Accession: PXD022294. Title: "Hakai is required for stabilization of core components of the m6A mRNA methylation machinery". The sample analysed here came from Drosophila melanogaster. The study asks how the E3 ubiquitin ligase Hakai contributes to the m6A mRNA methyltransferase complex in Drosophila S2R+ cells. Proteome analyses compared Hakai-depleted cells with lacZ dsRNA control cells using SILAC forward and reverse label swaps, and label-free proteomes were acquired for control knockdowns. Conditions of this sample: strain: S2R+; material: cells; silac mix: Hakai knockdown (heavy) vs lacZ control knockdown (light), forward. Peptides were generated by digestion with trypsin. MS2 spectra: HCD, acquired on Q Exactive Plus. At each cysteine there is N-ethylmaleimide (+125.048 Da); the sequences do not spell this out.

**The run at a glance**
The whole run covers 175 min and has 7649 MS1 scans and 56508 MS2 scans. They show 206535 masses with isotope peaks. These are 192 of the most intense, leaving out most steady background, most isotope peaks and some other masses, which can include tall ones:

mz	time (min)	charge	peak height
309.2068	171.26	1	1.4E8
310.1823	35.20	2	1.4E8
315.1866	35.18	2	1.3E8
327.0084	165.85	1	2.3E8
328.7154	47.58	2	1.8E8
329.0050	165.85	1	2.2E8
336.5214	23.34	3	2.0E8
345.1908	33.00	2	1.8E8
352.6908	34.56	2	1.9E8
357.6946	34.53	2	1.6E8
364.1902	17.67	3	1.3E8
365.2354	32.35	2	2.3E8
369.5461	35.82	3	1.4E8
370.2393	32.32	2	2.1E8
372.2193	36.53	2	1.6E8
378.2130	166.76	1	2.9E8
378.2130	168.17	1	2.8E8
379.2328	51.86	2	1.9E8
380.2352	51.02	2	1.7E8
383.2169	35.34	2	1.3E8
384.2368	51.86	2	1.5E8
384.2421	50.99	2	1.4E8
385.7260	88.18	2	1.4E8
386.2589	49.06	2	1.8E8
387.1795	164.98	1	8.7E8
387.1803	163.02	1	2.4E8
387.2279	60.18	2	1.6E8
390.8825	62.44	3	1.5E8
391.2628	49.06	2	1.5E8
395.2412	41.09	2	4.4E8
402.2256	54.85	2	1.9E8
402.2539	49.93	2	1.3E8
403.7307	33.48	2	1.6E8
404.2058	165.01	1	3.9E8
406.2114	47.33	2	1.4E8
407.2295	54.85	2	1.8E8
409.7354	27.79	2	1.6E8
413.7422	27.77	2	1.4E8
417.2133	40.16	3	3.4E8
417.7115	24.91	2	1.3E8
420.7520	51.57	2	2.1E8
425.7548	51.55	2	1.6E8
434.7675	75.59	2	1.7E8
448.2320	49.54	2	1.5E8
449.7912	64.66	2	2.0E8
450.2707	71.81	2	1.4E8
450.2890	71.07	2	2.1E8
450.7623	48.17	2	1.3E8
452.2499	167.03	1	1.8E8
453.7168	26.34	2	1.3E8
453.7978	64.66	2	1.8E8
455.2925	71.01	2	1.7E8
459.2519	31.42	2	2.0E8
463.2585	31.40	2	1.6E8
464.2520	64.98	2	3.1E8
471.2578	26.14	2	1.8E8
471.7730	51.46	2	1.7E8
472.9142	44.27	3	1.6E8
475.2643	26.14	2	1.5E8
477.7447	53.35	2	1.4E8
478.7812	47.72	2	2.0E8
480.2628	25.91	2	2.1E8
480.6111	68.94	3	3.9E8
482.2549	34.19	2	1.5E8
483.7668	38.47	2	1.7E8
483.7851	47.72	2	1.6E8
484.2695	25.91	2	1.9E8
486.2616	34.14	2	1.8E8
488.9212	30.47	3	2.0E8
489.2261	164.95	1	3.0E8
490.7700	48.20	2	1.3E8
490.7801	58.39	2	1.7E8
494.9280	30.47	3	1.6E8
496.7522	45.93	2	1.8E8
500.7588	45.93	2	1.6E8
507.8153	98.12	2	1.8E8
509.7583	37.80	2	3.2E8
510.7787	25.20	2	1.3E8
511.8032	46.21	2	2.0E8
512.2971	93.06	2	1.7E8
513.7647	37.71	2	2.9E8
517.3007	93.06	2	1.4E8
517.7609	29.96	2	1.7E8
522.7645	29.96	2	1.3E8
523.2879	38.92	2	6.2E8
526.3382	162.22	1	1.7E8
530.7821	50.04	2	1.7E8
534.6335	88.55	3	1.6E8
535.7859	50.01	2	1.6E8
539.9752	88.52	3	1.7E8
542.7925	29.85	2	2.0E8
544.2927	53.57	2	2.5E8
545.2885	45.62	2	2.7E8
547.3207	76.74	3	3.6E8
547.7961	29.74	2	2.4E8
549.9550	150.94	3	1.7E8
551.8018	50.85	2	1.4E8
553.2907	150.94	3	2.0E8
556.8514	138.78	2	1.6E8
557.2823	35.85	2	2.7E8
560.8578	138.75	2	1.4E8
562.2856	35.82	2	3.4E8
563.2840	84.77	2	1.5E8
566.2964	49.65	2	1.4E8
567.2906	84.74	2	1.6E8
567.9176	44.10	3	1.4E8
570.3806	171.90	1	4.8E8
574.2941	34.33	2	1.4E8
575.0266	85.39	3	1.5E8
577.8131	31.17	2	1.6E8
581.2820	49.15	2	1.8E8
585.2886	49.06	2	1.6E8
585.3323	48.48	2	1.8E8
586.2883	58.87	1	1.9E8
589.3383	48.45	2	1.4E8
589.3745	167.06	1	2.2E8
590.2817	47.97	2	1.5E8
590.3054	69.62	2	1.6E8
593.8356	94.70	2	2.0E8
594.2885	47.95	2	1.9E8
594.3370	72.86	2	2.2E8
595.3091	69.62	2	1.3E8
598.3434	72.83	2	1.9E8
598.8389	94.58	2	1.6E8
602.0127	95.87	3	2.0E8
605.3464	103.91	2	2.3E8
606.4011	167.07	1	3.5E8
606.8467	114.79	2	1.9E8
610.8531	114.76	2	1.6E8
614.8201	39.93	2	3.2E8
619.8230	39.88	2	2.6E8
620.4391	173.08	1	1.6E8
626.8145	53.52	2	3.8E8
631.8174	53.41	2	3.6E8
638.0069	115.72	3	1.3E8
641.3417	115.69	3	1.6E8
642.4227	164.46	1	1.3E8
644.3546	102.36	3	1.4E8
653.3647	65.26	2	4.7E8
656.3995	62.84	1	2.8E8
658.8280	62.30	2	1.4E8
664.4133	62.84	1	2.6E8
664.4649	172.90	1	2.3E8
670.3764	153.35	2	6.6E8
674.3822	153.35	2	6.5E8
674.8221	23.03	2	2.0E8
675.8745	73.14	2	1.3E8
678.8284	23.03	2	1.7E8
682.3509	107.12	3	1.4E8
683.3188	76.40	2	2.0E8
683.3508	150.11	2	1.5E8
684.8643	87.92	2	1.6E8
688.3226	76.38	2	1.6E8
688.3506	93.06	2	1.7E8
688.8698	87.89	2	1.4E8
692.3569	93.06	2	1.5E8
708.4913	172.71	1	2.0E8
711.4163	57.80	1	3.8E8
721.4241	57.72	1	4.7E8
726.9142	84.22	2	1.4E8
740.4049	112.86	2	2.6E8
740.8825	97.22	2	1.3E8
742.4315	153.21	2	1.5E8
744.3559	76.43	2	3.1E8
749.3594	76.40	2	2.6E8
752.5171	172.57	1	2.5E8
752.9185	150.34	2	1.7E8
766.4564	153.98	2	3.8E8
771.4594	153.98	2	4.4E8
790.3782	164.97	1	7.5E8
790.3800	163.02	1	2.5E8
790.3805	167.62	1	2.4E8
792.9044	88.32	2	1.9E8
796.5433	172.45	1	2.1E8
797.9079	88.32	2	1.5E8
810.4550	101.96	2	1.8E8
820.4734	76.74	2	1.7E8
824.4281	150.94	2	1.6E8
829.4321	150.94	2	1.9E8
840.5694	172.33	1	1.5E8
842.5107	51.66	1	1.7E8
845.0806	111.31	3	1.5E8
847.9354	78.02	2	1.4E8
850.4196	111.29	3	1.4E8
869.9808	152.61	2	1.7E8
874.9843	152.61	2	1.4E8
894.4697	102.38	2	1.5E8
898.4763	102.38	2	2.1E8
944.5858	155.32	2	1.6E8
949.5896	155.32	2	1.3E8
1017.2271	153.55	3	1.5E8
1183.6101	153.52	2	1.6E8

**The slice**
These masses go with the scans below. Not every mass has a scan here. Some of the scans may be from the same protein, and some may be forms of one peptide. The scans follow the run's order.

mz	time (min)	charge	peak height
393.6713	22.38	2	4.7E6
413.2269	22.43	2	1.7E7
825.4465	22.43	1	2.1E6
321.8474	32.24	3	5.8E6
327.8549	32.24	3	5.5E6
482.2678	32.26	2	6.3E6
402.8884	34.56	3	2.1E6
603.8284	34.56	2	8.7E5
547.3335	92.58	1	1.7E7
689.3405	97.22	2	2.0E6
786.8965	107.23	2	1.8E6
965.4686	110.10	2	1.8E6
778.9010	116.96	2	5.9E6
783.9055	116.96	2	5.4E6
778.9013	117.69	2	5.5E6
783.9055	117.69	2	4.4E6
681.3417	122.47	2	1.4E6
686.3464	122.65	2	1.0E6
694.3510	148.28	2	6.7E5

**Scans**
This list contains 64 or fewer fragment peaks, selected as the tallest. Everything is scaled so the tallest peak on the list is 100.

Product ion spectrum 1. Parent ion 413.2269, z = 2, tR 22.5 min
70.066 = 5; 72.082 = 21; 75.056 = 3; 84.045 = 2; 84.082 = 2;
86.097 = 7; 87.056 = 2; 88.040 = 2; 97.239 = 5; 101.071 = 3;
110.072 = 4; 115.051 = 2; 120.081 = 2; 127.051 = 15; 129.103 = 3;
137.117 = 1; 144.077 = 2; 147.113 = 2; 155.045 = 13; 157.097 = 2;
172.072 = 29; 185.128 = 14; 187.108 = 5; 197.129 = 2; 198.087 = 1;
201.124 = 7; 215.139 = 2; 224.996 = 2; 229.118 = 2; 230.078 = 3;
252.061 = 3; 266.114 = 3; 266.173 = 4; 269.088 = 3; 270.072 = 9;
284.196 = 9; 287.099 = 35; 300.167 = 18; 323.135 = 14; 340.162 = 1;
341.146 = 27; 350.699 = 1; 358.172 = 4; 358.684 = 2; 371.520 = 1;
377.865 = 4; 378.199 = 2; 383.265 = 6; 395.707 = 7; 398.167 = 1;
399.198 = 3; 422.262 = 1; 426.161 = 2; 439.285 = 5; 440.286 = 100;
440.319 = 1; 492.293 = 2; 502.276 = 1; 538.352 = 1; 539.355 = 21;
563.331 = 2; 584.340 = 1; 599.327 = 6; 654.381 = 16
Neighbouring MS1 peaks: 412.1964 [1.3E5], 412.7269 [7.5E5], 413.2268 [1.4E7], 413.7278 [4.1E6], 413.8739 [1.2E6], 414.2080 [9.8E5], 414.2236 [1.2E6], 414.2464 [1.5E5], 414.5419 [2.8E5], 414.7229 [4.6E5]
Suggested sequence: GNDVGVVR(+10) - confident
Fragment matches: 185.13 [y1], 284.20 [y2], 383.27 [y3], 440.29 [y4], 539.36 [y5], 654.38 [y6], 172.07 [b2], 287.10 [b3], 155.05 [b2-NH3], 269.09 [b3-H2O], 270.07 [b3-NH3], 426.16 [b5-NH3], 144.08 [a2], 129.10 [int VG-CO], 157.10 [int VG], 230.08 [int ND], 72.08 [imm V], 87.06 [imm N], 88.04 [imm D]

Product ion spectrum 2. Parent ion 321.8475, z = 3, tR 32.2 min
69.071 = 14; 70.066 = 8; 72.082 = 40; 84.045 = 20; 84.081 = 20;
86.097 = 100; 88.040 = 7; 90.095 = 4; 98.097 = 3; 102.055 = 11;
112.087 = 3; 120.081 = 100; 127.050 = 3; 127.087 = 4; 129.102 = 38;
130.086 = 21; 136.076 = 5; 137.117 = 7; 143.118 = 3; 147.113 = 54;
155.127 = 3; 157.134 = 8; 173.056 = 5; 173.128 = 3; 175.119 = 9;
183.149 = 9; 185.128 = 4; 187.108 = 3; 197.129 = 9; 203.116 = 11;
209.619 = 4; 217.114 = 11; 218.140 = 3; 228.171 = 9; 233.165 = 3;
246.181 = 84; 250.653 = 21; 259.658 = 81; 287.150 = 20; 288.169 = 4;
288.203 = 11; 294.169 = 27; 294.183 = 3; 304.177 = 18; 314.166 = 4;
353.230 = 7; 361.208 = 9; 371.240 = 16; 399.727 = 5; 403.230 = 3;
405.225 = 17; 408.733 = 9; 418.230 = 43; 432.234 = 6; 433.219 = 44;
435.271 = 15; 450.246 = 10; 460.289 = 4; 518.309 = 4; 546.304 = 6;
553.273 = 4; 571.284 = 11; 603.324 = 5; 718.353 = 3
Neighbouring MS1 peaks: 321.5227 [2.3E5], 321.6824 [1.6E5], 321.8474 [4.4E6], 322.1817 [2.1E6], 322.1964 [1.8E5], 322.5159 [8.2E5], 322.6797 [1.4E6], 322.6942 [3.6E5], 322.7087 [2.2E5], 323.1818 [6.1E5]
Suggested sequence: FREIGDVK - confident
Fragment matches: 147.11 [y1], 246.18 [y2], 361.21 [y3], 418.23 [y4], 209.62 [y4^2], 408.73 [y7^2], 304.18 [b2], 433.22 [b3], 217.11 [b3^2], 546.30 [b4], 603.32 [b5], 718.35 [b6], 129.10 [y1-H2O], 130.09 [y1-NH3], 228.17 [y2-H2O], 399.73 [y7-H2O^2], 287.15 [b2-NH3], 405.23 [a3], 518.31 [a4], 173.06 [int GD], 72.08 [imm V], 84.05 [imm E-H2O], 84.08 [imm K-NH3], 86.10 [imm L/I], 88.04 [imm D], 102.06 [imm E], 112.09 [imm R-NH3], 120.08 [imm F]

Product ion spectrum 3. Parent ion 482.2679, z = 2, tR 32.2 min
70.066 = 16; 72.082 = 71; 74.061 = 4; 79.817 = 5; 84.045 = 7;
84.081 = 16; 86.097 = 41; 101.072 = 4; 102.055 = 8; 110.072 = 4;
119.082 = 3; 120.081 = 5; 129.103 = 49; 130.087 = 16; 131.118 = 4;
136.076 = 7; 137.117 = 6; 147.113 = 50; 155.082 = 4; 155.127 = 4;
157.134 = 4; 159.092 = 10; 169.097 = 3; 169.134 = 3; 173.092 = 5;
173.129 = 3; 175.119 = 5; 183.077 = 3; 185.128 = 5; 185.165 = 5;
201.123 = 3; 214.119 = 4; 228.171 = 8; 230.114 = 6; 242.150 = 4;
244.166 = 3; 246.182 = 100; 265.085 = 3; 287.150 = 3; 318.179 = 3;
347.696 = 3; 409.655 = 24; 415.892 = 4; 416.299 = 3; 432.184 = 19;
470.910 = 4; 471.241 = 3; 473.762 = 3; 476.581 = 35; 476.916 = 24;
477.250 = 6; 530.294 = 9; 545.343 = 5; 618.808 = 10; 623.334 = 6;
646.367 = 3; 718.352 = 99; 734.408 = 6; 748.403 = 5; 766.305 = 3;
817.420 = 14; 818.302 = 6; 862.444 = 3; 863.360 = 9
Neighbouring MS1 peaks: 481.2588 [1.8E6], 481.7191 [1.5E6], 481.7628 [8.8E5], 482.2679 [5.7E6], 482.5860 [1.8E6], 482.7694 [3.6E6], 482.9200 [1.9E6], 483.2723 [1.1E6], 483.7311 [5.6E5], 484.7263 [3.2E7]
The same neutral mass as scan 2, in a different charge state and at about the same time. The peaks in common include scan 2's b6, y1 and y2.
Suggested sequence: FREIGDVK - possible
Fragment matches: 147.11 [y1], 246.18 [y2], 718.35 [b6], 817.42 [b7], 129.10 [y1-H2O], 130.09 [y1-NH3], 228.17 [y2-H2O], 287.15 [b2-NH3], 473.76 [precursor-NH3^2], 72.08 [imm V], 84.05 [imm E-H2O], 84.08 [imm K-NH3], 86.10 [imm L/I], 102.06 [imm E], 120.08 [imm F]

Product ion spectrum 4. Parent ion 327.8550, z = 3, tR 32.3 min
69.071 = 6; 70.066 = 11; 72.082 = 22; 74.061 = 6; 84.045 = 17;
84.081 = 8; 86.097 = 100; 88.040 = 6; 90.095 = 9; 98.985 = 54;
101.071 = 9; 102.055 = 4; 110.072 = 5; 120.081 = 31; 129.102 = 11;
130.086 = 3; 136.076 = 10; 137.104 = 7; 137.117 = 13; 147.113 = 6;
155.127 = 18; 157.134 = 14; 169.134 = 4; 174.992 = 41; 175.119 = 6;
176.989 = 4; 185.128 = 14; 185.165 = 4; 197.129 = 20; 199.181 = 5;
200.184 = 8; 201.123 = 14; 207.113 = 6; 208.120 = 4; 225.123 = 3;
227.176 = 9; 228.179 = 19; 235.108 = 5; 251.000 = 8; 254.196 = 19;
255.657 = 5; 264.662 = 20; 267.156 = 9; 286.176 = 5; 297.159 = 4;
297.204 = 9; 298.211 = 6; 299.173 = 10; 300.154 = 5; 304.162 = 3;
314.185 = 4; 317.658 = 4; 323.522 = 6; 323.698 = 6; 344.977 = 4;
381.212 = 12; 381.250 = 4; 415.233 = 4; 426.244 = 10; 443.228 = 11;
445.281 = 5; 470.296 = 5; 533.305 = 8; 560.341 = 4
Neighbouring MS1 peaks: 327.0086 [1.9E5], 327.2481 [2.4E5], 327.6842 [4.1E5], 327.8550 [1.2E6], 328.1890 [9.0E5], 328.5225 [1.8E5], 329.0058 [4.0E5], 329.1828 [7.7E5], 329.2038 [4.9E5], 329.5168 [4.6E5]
Suggested sequence: FR(+10)EIGDVK(+8) - possible
Fragment matches: 155.13 [y1], 254.20 [y2], 426.24 [y4], 314.19 [b2], 443.23 [b3], 137.12 [y1-H2O], 297.16 [b2-NH3], 415.23 [a3], 300.15 [int EIG], 72.08 [imm V], 84.05 [imm E-H2O], 86.10 [imm L/I], 88.04 [imm D], 102.06 [imm E], 120.08 [imm F]

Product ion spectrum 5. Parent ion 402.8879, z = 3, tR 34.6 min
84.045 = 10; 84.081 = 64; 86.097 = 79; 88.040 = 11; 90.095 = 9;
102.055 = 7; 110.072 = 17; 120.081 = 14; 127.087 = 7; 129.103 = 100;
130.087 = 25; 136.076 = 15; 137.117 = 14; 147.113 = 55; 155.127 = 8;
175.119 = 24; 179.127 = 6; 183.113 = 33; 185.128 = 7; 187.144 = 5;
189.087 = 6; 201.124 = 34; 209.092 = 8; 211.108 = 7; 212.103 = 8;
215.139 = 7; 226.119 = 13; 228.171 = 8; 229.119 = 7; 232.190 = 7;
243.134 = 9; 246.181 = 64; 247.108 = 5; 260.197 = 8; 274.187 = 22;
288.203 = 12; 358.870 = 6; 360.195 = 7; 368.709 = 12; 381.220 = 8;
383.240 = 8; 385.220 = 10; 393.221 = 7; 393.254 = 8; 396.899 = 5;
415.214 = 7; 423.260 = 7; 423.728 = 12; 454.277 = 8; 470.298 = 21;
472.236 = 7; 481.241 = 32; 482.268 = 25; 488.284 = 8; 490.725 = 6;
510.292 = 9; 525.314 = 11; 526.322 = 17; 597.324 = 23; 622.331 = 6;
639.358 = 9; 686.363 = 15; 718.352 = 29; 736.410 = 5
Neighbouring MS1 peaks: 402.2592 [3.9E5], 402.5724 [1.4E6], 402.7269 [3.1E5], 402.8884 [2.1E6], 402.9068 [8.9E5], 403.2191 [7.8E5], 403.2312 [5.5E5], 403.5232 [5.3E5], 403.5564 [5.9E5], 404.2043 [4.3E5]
Suggested sequence: DKFREIGDVK - probable
Fragment matches: 147.11 [y1], 246.18 [y2], 482.27 [y8^2], 423.73 [b7^2], 481.24 [b8^2], 129.10 [y1-H2O], 130.09 [y1-NH3], 228.17 [y2-H2O], 226.12 [b2-H2O], 415.21 [b7-NH3^2], 472.24 [b8-H2O^2], 88.04 [a1], 84.05 [imm E-H2O], 84.08 [imm K-NH3], 86.10 [imm L/I], 102.06 [imm E], 120.08 [imm F]
Another precursor seems to contribute: KLEVPNAAHVK, charge 3, m/z 402.57; its peaks: 383.24 [y3], 454.28 [y4], 470.30 [b4], 525.31 [y5], 639.36 [y6], 736.41 [y7]

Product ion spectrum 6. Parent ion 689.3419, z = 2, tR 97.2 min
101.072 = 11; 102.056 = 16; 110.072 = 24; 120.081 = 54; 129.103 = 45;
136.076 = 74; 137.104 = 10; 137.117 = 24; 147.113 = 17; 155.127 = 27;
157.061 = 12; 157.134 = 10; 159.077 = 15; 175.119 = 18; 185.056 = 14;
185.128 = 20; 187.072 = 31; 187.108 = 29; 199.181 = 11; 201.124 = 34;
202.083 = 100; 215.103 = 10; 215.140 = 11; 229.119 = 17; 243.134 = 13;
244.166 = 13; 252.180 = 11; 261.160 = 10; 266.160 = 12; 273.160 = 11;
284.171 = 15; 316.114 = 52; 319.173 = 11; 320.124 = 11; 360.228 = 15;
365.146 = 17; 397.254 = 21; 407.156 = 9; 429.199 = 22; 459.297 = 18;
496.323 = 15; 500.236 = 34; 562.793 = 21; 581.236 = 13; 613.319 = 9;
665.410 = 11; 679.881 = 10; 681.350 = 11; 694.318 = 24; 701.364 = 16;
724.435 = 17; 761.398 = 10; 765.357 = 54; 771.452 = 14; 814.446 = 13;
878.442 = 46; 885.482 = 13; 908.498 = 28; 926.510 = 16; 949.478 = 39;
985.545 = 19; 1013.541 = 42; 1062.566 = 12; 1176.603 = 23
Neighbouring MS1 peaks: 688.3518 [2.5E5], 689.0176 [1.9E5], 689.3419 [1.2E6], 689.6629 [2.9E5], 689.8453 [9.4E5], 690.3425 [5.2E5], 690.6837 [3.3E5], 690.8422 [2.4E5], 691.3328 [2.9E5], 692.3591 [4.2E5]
Suggested sequence: DAELAIALM(ox)DGSR - confident
Fragment matches: 175.12 [y1], 319.17 [y3], 581.24 [y5], 694.32 [y6], 765.36 [y7], 878.44 [y8], 949.48 [y9], 1062.57 [y10], 187.07 [b2], 316.11 [b3], 429.20 [b4], 500.24 [b5], 613.32 [b6], 814.45 [y8-CH4SO], 885.48 [y9-CH4SO], 159.08 [a2], 102.06 [imm E]

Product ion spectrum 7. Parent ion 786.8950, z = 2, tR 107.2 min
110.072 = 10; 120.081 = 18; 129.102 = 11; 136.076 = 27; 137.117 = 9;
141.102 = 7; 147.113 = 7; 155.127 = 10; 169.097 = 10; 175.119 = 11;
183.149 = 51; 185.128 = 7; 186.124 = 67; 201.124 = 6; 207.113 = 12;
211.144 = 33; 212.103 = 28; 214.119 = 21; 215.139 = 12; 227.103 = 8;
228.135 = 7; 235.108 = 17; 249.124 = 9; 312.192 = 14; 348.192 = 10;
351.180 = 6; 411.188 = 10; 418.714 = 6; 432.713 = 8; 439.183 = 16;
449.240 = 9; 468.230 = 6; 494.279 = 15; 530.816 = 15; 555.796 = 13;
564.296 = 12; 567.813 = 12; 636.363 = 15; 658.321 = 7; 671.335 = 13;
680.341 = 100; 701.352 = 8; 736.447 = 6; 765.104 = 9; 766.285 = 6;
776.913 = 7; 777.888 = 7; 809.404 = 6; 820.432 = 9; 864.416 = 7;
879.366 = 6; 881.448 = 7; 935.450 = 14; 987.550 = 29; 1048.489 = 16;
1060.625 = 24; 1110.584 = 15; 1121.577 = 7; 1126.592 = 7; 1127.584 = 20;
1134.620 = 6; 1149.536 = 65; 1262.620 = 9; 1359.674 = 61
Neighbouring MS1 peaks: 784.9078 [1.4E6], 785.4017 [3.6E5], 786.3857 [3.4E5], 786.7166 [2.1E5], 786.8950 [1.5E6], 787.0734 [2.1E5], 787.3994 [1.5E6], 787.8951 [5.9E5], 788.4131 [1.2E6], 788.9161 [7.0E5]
Suggested sequence: NVPITCTW(ox)QTLR - likely
Fragment matches: 175.12 [y1], 820.43 [y6], 1048.49 [y7], 1149.54 [y8], 1262.62 [y9], 1359.67 [y10], 680.34 [y10^2], 214.12 [b2], 671.34 [y10-H2O^2], 186.12 [a2], 777.89 [precursor-H2O^2], 312.19 [int PIT]

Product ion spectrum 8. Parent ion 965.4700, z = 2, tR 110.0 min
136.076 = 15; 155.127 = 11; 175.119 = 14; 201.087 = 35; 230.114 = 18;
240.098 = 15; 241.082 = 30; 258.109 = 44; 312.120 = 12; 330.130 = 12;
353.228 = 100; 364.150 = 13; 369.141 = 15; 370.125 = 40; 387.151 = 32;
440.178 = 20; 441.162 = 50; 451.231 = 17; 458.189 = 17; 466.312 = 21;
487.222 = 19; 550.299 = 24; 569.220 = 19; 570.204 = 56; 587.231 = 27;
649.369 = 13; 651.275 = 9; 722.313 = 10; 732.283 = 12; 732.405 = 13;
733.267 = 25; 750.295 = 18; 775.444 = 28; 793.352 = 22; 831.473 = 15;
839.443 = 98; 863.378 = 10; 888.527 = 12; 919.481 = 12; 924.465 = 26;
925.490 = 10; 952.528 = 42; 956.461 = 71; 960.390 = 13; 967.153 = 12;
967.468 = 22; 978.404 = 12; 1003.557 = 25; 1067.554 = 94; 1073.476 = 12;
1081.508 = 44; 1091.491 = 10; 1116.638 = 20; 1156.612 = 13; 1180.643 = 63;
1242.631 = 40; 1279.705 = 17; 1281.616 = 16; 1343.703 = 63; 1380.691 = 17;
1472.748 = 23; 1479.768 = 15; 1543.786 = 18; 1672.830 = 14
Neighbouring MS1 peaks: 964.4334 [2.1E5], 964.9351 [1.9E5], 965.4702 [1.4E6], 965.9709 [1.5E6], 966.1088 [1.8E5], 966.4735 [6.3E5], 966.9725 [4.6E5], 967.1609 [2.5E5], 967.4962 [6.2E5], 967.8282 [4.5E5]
Suggested sequence: none found

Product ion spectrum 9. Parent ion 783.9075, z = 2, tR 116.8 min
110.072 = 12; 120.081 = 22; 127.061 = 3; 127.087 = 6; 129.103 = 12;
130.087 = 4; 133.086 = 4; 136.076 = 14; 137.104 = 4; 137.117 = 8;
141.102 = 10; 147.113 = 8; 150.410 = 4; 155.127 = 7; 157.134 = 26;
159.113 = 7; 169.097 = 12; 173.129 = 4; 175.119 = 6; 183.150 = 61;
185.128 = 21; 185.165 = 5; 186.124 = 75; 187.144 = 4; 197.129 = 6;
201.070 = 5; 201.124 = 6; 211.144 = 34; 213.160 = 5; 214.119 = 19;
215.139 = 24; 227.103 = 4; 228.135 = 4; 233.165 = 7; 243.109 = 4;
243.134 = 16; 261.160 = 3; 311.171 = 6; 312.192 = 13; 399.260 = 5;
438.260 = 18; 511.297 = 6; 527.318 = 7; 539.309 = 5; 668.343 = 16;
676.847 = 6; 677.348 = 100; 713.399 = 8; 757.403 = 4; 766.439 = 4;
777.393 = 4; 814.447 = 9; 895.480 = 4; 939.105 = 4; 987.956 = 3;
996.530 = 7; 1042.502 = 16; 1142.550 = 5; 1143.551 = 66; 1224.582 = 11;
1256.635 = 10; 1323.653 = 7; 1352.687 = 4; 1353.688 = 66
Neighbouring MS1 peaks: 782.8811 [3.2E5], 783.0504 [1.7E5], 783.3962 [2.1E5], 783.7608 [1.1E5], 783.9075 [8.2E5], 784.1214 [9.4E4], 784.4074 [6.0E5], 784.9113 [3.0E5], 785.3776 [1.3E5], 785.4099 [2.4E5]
Suggested sequence: NVPITCTWQTLR(+10) - confident
Fragment matches: 185.13 [y1], 399.26 [y3], 527.32 [y4], 713.40 [y5], 814.45 [y6], 1042.50 [y7], 1143.55 [y8], 1256.64 [y9], 1353.69 [y10], 677.35 [y10^2], 214.12 [b2], 311.17 [b3], 668.34 [y10-H2O^2], 186.12 [a2], 183.15 [int PI-CO], 187.14 [int IT-CO], 197.13 [int VP], 211.14 [int PI], 215.14 [int IT], 312.19 [int PIT]

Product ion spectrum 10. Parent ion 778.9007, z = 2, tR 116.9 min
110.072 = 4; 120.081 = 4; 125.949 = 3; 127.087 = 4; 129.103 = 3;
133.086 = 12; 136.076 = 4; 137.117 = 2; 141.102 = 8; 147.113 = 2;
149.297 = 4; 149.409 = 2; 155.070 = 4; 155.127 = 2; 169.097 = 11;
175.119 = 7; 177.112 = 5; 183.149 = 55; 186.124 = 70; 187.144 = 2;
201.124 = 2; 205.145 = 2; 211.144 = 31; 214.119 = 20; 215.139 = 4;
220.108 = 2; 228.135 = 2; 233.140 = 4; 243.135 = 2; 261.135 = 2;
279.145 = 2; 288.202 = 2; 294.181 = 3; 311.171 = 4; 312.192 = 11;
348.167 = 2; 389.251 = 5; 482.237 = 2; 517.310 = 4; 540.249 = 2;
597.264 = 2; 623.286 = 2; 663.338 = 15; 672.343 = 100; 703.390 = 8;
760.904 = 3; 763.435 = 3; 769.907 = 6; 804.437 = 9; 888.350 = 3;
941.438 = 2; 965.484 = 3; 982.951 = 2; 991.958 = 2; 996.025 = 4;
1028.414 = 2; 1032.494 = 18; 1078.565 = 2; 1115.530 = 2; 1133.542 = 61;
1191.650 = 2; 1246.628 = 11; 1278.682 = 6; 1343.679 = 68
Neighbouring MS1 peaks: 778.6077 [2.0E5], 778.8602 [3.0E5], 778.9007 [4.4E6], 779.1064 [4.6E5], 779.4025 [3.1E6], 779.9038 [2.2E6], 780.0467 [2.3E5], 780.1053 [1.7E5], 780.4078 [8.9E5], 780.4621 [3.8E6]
Compared with scan 9, the neutral mass is about 10.01 Da lighter. Recurring here: that scan's b2 and b3. Shifted by that mass: that scan's y1 to 175.12, y3 to 389.25, y4 to 517.31, y5 to 703.39, y6 to 804.44.
Suggested sequence: NVPITCTWQTLR - confident
Fragment matches: 175.12 [y1], 288.20 [y2], 389.25 [y3], 517.31 [y4], 703.39 [y5], 804.44 [y6], 1032.49 [y7], 1133.54 [y8], 1246.63 [y9], 1343.68 [y10], 672.34 [y10^2], 214.12 [b2], 311.17 [b3], 1115.53 [y8-H2O], 663.34 [y10-H2O^2], 186.12 [a2], 183.15 [int PI-CO], 187.14 [int IT-CO], 211.14 [int PI], 215.14 [int IT], 294.18 [int PIT-H2O], 312.19 [int PIT], 540.25 [int PITC]

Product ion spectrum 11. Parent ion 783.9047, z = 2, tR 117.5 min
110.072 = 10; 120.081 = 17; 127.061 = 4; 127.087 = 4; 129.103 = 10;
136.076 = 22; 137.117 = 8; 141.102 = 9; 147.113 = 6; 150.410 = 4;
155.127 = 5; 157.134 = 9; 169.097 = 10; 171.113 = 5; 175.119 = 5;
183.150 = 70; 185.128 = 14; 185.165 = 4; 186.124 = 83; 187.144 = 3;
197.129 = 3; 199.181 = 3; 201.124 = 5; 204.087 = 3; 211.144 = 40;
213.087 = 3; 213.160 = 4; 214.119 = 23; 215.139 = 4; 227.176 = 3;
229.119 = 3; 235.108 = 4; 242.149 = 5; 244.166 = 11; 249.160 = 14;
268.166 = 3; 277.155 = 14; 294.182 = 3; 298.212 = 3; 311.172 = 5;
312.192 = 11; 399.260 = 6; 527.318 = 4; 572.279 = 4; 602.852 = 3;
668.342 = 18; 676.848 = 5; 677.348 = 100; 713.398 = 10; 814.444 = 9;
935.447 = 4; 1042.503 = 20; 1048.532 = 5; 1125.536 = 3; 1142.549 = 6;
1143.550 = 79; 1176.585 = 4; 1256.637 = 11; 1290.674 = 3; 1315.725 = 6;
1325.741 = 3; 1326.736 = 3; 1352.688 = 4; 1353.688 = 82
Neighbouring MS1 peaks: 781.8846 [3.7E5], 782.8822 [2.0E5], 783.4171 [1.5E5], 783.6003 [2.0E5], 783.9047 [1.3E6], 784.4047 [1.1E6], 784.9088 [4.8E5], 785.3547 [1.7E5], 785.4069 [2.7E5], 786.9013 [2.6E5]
The same precursor as scan 9. The peaks in common include scan 9's y4, y5, y6, y7, y8, y9, y10 and y10^2.
Suggested sequence: NVPITCTWQTLR(+10) - confident
Fragment matches: 185.13 [y1], 298.21 [y2], 399.26 [y3], 527.32 [y4], 713.40 [y5], 814.44 [y6], 1042.50 [y7], 1143.55 [y8], 572.28 [y8^2], 1256.64 [y9], 1353.69 [y10], 677.35 [y10^2], 214.12 [b2], 311.17 [b3], 1125.54 [y8-H2O], 668.34 [y10-H2O^2], 186.12 [a2], 183.15 [int PI-CO], 187.14 [int IT-CO], 197.13 [int VP], 211.14 [int PI], 215.14 [int IT], 294.18 [int PIT-H2O], 312.19 [int PIT]

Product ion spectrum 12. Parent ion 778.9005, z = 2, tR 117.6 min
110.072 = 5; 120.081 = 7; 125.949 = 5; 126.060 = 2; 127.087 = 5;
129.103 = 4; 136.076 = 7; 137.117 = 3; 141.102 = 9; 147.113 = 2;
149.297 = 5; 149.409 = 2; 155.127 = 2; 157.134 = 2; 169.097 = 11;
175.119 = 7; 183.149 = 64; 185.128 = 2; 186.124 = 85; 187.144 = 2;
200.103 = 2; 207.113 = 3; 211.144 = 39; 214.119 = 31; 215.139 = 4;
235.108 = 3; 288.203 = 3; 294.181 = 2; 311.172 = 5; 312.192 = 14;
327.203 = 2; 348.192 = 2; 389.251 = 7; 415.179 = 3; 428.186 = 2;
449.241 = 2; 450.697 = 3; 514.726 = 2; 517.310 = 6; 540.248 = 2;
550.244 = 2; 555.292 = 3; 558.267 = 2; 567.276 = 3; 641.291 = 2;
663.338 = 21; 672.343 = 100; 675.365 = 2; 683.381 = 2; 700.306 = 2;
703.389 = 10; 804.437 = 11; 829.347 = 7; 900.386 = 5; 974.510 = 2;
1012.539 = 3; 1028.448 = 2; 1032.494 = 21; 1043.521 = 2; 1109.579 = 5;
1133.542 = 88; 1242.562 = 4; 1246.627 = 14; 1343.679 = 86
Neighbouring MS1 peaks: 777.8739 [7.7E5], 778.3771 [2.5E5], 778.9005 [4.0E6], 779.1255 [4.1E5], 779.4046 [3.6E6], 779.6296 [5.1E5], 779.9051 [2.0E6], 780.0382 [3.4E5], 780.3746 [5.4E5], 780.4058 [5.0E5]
Same precursor as scan 10. Recurring here: that scan's y4, y5, y6, y7, y8, y9, y10 and y10^2.
Suggested sequence: NVPITCTWQTLR - confident
Fragment matches: 175.12 [y1], 288.20 [y2], 389.25 [y3], 517.31 [y4], 703.39 [y5], 804.44 [y6], 1032.49 [y7], 1133.54 [y8], 567.28 [y8^2], 1246.63 [y9], 1343.68 [y10], 672.34 [y10^2], 214.12 [b2], 311.17 [b3], 558.27 [y8-H2O^2], 663.34 [y10-H2O^2], 186.12 [a2], 183.15 [int PI-CO], 187.14 [int IT-CO], 211.14 [int PI], 215.14 [int IT], 294.18 [int PIT-H2O], 312.19 [int PIT], 540.25 [int PITC]

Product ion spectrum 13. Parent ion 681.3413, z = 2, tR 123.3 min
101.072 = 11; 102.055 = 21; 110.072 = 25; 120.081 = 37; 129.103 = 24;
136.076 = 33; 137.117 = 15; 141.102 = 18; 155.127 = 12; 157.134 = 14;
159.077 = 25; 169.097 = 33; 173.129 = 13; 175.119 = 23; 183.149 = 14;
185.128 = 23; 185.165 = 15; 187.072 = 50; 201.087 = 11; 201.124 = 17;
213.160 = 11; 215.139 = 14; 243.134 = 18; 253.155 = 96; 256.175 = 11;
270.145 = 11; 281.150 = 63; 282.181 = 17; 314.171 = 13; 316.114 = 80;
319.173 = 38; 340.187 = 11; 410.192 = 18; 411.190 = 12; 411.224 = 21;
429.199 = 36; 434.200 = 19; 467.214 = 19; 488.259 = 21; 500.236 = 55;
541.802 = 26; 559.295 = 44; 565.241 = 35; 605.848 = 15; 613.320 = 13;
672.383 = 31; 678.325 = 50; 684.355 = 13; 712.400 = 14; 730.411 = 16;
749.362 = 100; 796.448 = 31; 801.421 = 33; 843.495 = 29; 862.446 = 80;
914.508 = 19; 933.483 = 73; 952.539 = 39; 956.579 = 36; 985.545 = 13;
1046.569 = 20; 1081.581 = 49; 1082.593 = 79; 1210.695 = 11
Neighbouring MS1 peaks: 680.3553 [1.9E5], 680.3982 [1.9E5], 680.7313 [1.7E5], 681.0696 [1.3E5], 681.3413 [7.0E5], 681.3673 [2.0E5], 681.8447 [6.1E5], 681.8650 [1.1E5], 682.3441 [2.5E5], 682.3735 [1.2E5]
Against scan 6, the neutral mass is about 16.00 Da lighter. Shared peaks include that scan's b2, b3, b4, b5, b6, y1 and y3. Moved by the same mass: scan 6's y5 to 565.24, y6 to 678.33, y7 to 749.36, y8 to 862.45, y9 to 933.48.
Suggested sequence: DAELAIALMDGSR - confident
Fragment matches: 175.12 [y1], 319.17 [y3], 434.20 [y4], 565.24 [y5], 678.33 [y6], 749.36 [y7], 862.45 [y8], 933.48 [y9], 1046.57 [y10], 187.07 [b2], 316.11 [b3], 429.20 [b4], 500.24 [b5], 613.32 [b6], 684.36 [b7], 411.19 [b4-H2O], 159.08 [a2], 314.17 [int AEL], 102.06 [imm E]
Another precursor seems to contribute: KISSVQSIIPALELANAQR, charge 3, m/z 680.06; its peaks: 488.26 [y4], 559.30 [y5], 672.38 [y6], 730.41 [b7], 801.42 [y7], 843.50 [b8], 914.51 [y8], 956.58 [b9], 985.55 [y9], 1082.59 [y10]

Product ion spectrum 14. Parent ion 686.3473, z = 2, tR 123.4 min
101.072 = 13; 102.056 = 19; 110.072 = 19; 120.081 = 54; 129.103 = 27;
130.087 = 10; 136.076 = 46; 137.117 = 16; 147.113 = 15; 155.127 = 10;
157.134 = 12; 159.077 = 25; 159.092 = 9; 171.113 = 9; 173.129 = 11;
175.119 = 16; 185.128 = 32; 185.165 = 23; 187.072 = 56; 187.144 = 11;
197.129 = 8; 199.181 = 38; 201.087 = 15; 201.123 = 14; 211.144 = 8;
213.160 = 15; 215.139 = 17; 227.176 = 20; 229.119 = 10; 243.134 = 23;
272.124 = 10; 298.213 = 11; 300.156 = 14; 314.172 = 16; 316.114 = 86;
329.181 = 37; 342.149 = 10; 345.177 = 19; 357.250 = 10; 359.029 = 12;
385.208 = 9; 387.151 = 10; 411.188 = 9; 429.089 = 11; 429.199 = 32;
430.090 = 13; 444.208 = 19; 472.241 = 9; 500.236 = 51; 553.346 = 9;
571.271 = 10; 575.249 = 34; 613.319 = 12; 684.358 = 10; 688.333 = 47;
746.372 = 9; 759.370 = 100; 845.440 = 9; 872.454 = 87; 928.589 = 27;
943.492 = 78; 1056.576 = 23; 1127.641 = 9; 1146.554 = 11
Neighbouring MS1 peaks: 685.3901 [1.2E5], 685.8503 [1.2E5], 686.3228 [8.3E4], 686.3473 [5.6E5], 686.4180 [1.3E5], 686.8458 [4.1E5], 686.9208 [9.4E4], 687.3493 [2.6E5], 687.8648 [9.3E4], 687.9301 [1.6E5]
Relative to scan 13, the neutral mass is about 10.01 Da heavier. The peaks in common include that scan's b2, b3, b4, b5, b6 and b7. Shifted by that mass: that scan's y1 to 185.13, y3 to 329.18, y4 to 444.21, y5 to 575.25, y6 to 688.33.
Suggested sequence: DAELAIALMDGSR(+10) - confident
Fragment matches: 185.13 [y1], 329.18 [y3], 444.21 [y4], 575.25 [y5], 688.33 [y6], 759.37 [y7], 872.45 [y8], 943.49 [y9], 1056.58 [y10], 187.07 [b2], 316.11 [b3], 429.20 [b4], 500.24 [b5], 613.32 [b6], 684.36 [b7], 411.19 [b4-H2O], 159.08 [a2], 472.24 [a5], 201.09 [int AE], 215.14 [int EL-CO], 243.13 [int EL], 298.21 [int LAI], 314.17 [int AEL], 385.21 [int AELA], 102.06 [imm E]

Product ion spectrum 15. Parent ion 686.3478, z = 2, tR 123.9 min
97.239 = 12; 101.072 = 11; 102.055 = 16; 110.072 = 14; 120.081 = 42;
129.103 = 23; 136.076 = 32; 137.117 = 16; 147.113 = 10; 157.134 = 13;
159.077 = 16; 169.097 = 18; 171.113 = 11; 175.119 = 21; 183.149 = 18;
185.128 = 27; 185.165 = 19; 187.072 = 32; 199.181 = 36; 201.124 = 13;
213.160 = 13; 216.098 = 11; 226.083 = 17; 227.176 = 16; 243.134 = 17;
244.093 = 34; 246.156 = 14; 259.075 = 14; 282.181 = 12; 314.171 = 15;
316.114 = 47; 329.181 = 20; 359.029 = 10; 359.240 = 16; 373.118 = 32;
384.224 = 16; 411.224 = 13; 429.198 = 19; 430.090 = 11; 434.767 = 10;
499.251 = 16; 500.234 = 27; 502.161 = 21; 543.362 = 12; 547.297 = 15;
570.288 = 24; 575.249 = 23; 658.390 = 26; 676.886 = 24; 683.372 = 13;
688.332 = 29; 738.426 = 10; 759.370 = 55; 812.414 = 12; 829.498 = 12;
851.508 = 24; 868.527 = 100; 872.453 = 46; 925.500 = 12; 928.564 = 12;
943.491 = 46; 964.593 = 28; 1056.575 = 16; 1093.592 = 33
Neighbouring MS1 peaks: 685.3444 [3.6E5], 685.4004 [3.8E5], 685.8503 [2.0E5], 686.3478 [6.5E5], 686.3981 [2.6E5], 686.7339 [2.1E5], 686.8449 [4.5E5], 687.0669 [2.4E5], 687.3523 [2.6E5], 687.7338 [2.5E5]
The same precursor as scan 14. The peaks in common include scan 14's y1, y3, y5, y6, y7, y8, y9 and y10.
Suggested sequence: DAELAIALMDGSR(+10) - confident
Fragment matches: 185.13 [y1], 329.18 [y3], 575.25 [y5], 688.33 [y6], 759.37 [y7], 872.45 [y8], 943.49 [y9], 1056.58 [y10], 187.07 [b2], 316.11 [b3], 429.20 [b4], 500.23 [b5], 159.08 [a2], 314.17 [int AEL], 102.06 [imm E]

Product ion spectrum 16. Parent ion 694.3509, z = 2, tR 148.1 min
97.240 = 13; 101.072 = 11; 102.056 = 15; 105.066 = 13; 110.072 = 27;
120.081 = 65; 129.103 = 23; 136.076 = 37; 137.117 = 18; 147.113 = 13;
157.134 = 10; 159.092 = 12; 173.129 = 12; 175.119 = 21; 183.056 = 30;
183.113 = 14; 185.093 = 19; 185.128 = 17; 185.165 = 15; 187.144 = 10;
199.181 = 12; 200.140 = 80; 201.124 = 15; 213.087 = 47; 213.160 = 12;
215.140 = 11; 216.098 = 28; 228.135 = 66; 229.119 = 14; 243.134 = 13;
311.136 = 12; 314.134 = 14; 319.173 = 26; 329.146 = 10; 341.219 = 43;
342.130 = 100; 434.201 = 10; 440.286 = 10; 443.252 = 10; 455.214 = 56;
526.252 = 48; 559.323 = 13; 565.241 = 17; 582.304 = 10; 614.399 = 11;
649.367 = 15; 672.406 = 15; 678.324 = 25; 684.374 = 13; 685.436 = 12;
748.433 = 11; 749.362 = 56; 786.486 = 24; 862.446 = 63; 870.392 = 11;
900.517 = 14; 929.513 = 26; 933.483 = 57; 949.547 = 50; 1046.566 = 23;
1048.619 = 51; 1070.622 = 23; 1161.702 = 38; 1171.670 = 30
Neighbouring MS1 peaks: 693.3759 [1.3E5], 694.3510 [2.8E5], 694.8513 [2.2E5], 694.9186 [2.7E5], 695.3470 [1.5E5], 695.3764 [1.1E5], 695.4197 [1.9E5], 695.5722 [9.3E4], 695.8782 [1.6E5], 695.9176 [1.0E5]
Compared with scan 13, the neutral mass is about 26.02 Da heavier. Shared peaks include scan 13's y3, y4, y5, y6, y7, y8, y9 and y10. Moved by the same mass: scan 13's b2 to 213.09, b3 to 342.13, b4 to 455.21, b5 to 526.25.
Suggested sequence: (+26)-DAELAIALMDGSR - probable
Fragment matches: 175.12 [y1], 319.17 [y3], 434.20 [y4], 565.24 [y5], 678.32 [y6], 749.36 [y7], 862.45 [y8], 933.48 [y9], 1046.57 [y10], 213.09 [b2], 342.13 [b3], 455.21 [b4], 526.25 [b5], 185.09 [a2], 314.13 [a3], 102.06 [imm E]

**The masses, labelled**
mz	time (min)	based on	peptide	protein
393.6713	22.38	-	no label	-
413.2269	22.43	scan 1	GNDVGVVR(+10)	rump
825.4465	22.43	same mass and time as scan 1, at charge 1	GNDVGVVR(+10)	rump
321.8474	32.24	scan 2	FREIGDVK	rump
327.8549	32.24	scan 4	FR(+10)EIGDVK(+8) (uncertain)	rump, if the peptide is right
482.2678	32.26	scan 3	FREIGDVK (uncertain)	rump, if the peptide is right
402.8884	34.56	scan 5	DKFREIGDVK	rump
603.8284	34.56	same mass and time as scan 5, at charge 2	DKFREIGDVK	rump
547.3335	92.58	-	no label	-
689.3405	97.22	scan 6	DAELAIALM(ox)DGSR	rump
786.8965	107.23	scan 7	NVPITCTW(ox)QTLR (uncertain)	rump, if the peptide is right
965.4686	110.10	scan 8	no label	-
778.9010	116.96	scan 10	NVPITCTWQTLR	rump
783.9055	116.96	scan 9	NVPITCTWQTLR(+10)	rump
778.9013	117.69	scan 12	NVPITCTWQTLR	rump
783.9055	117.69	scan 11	NVPITCTWQTLR(+10)	rump
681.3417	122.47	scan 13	DAELAIALMDGSR	rump
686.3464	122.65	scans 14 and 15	DAELAIALMDGSR(+10)	rump
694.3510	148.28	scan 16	(+26)-DAELAIALMDGSR	rump

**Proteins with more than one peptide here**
- Scans 1, 2, 5, 6, 9, 10, 11, 12, 13, 14, 15 and 16: 5 peptides of FI21236p1 (rump, Q9VHC7). These scans cover residues 569-590, 596-603 and 609-621 of its 632 residues. Scans 3, 4 and 7 may belong here too.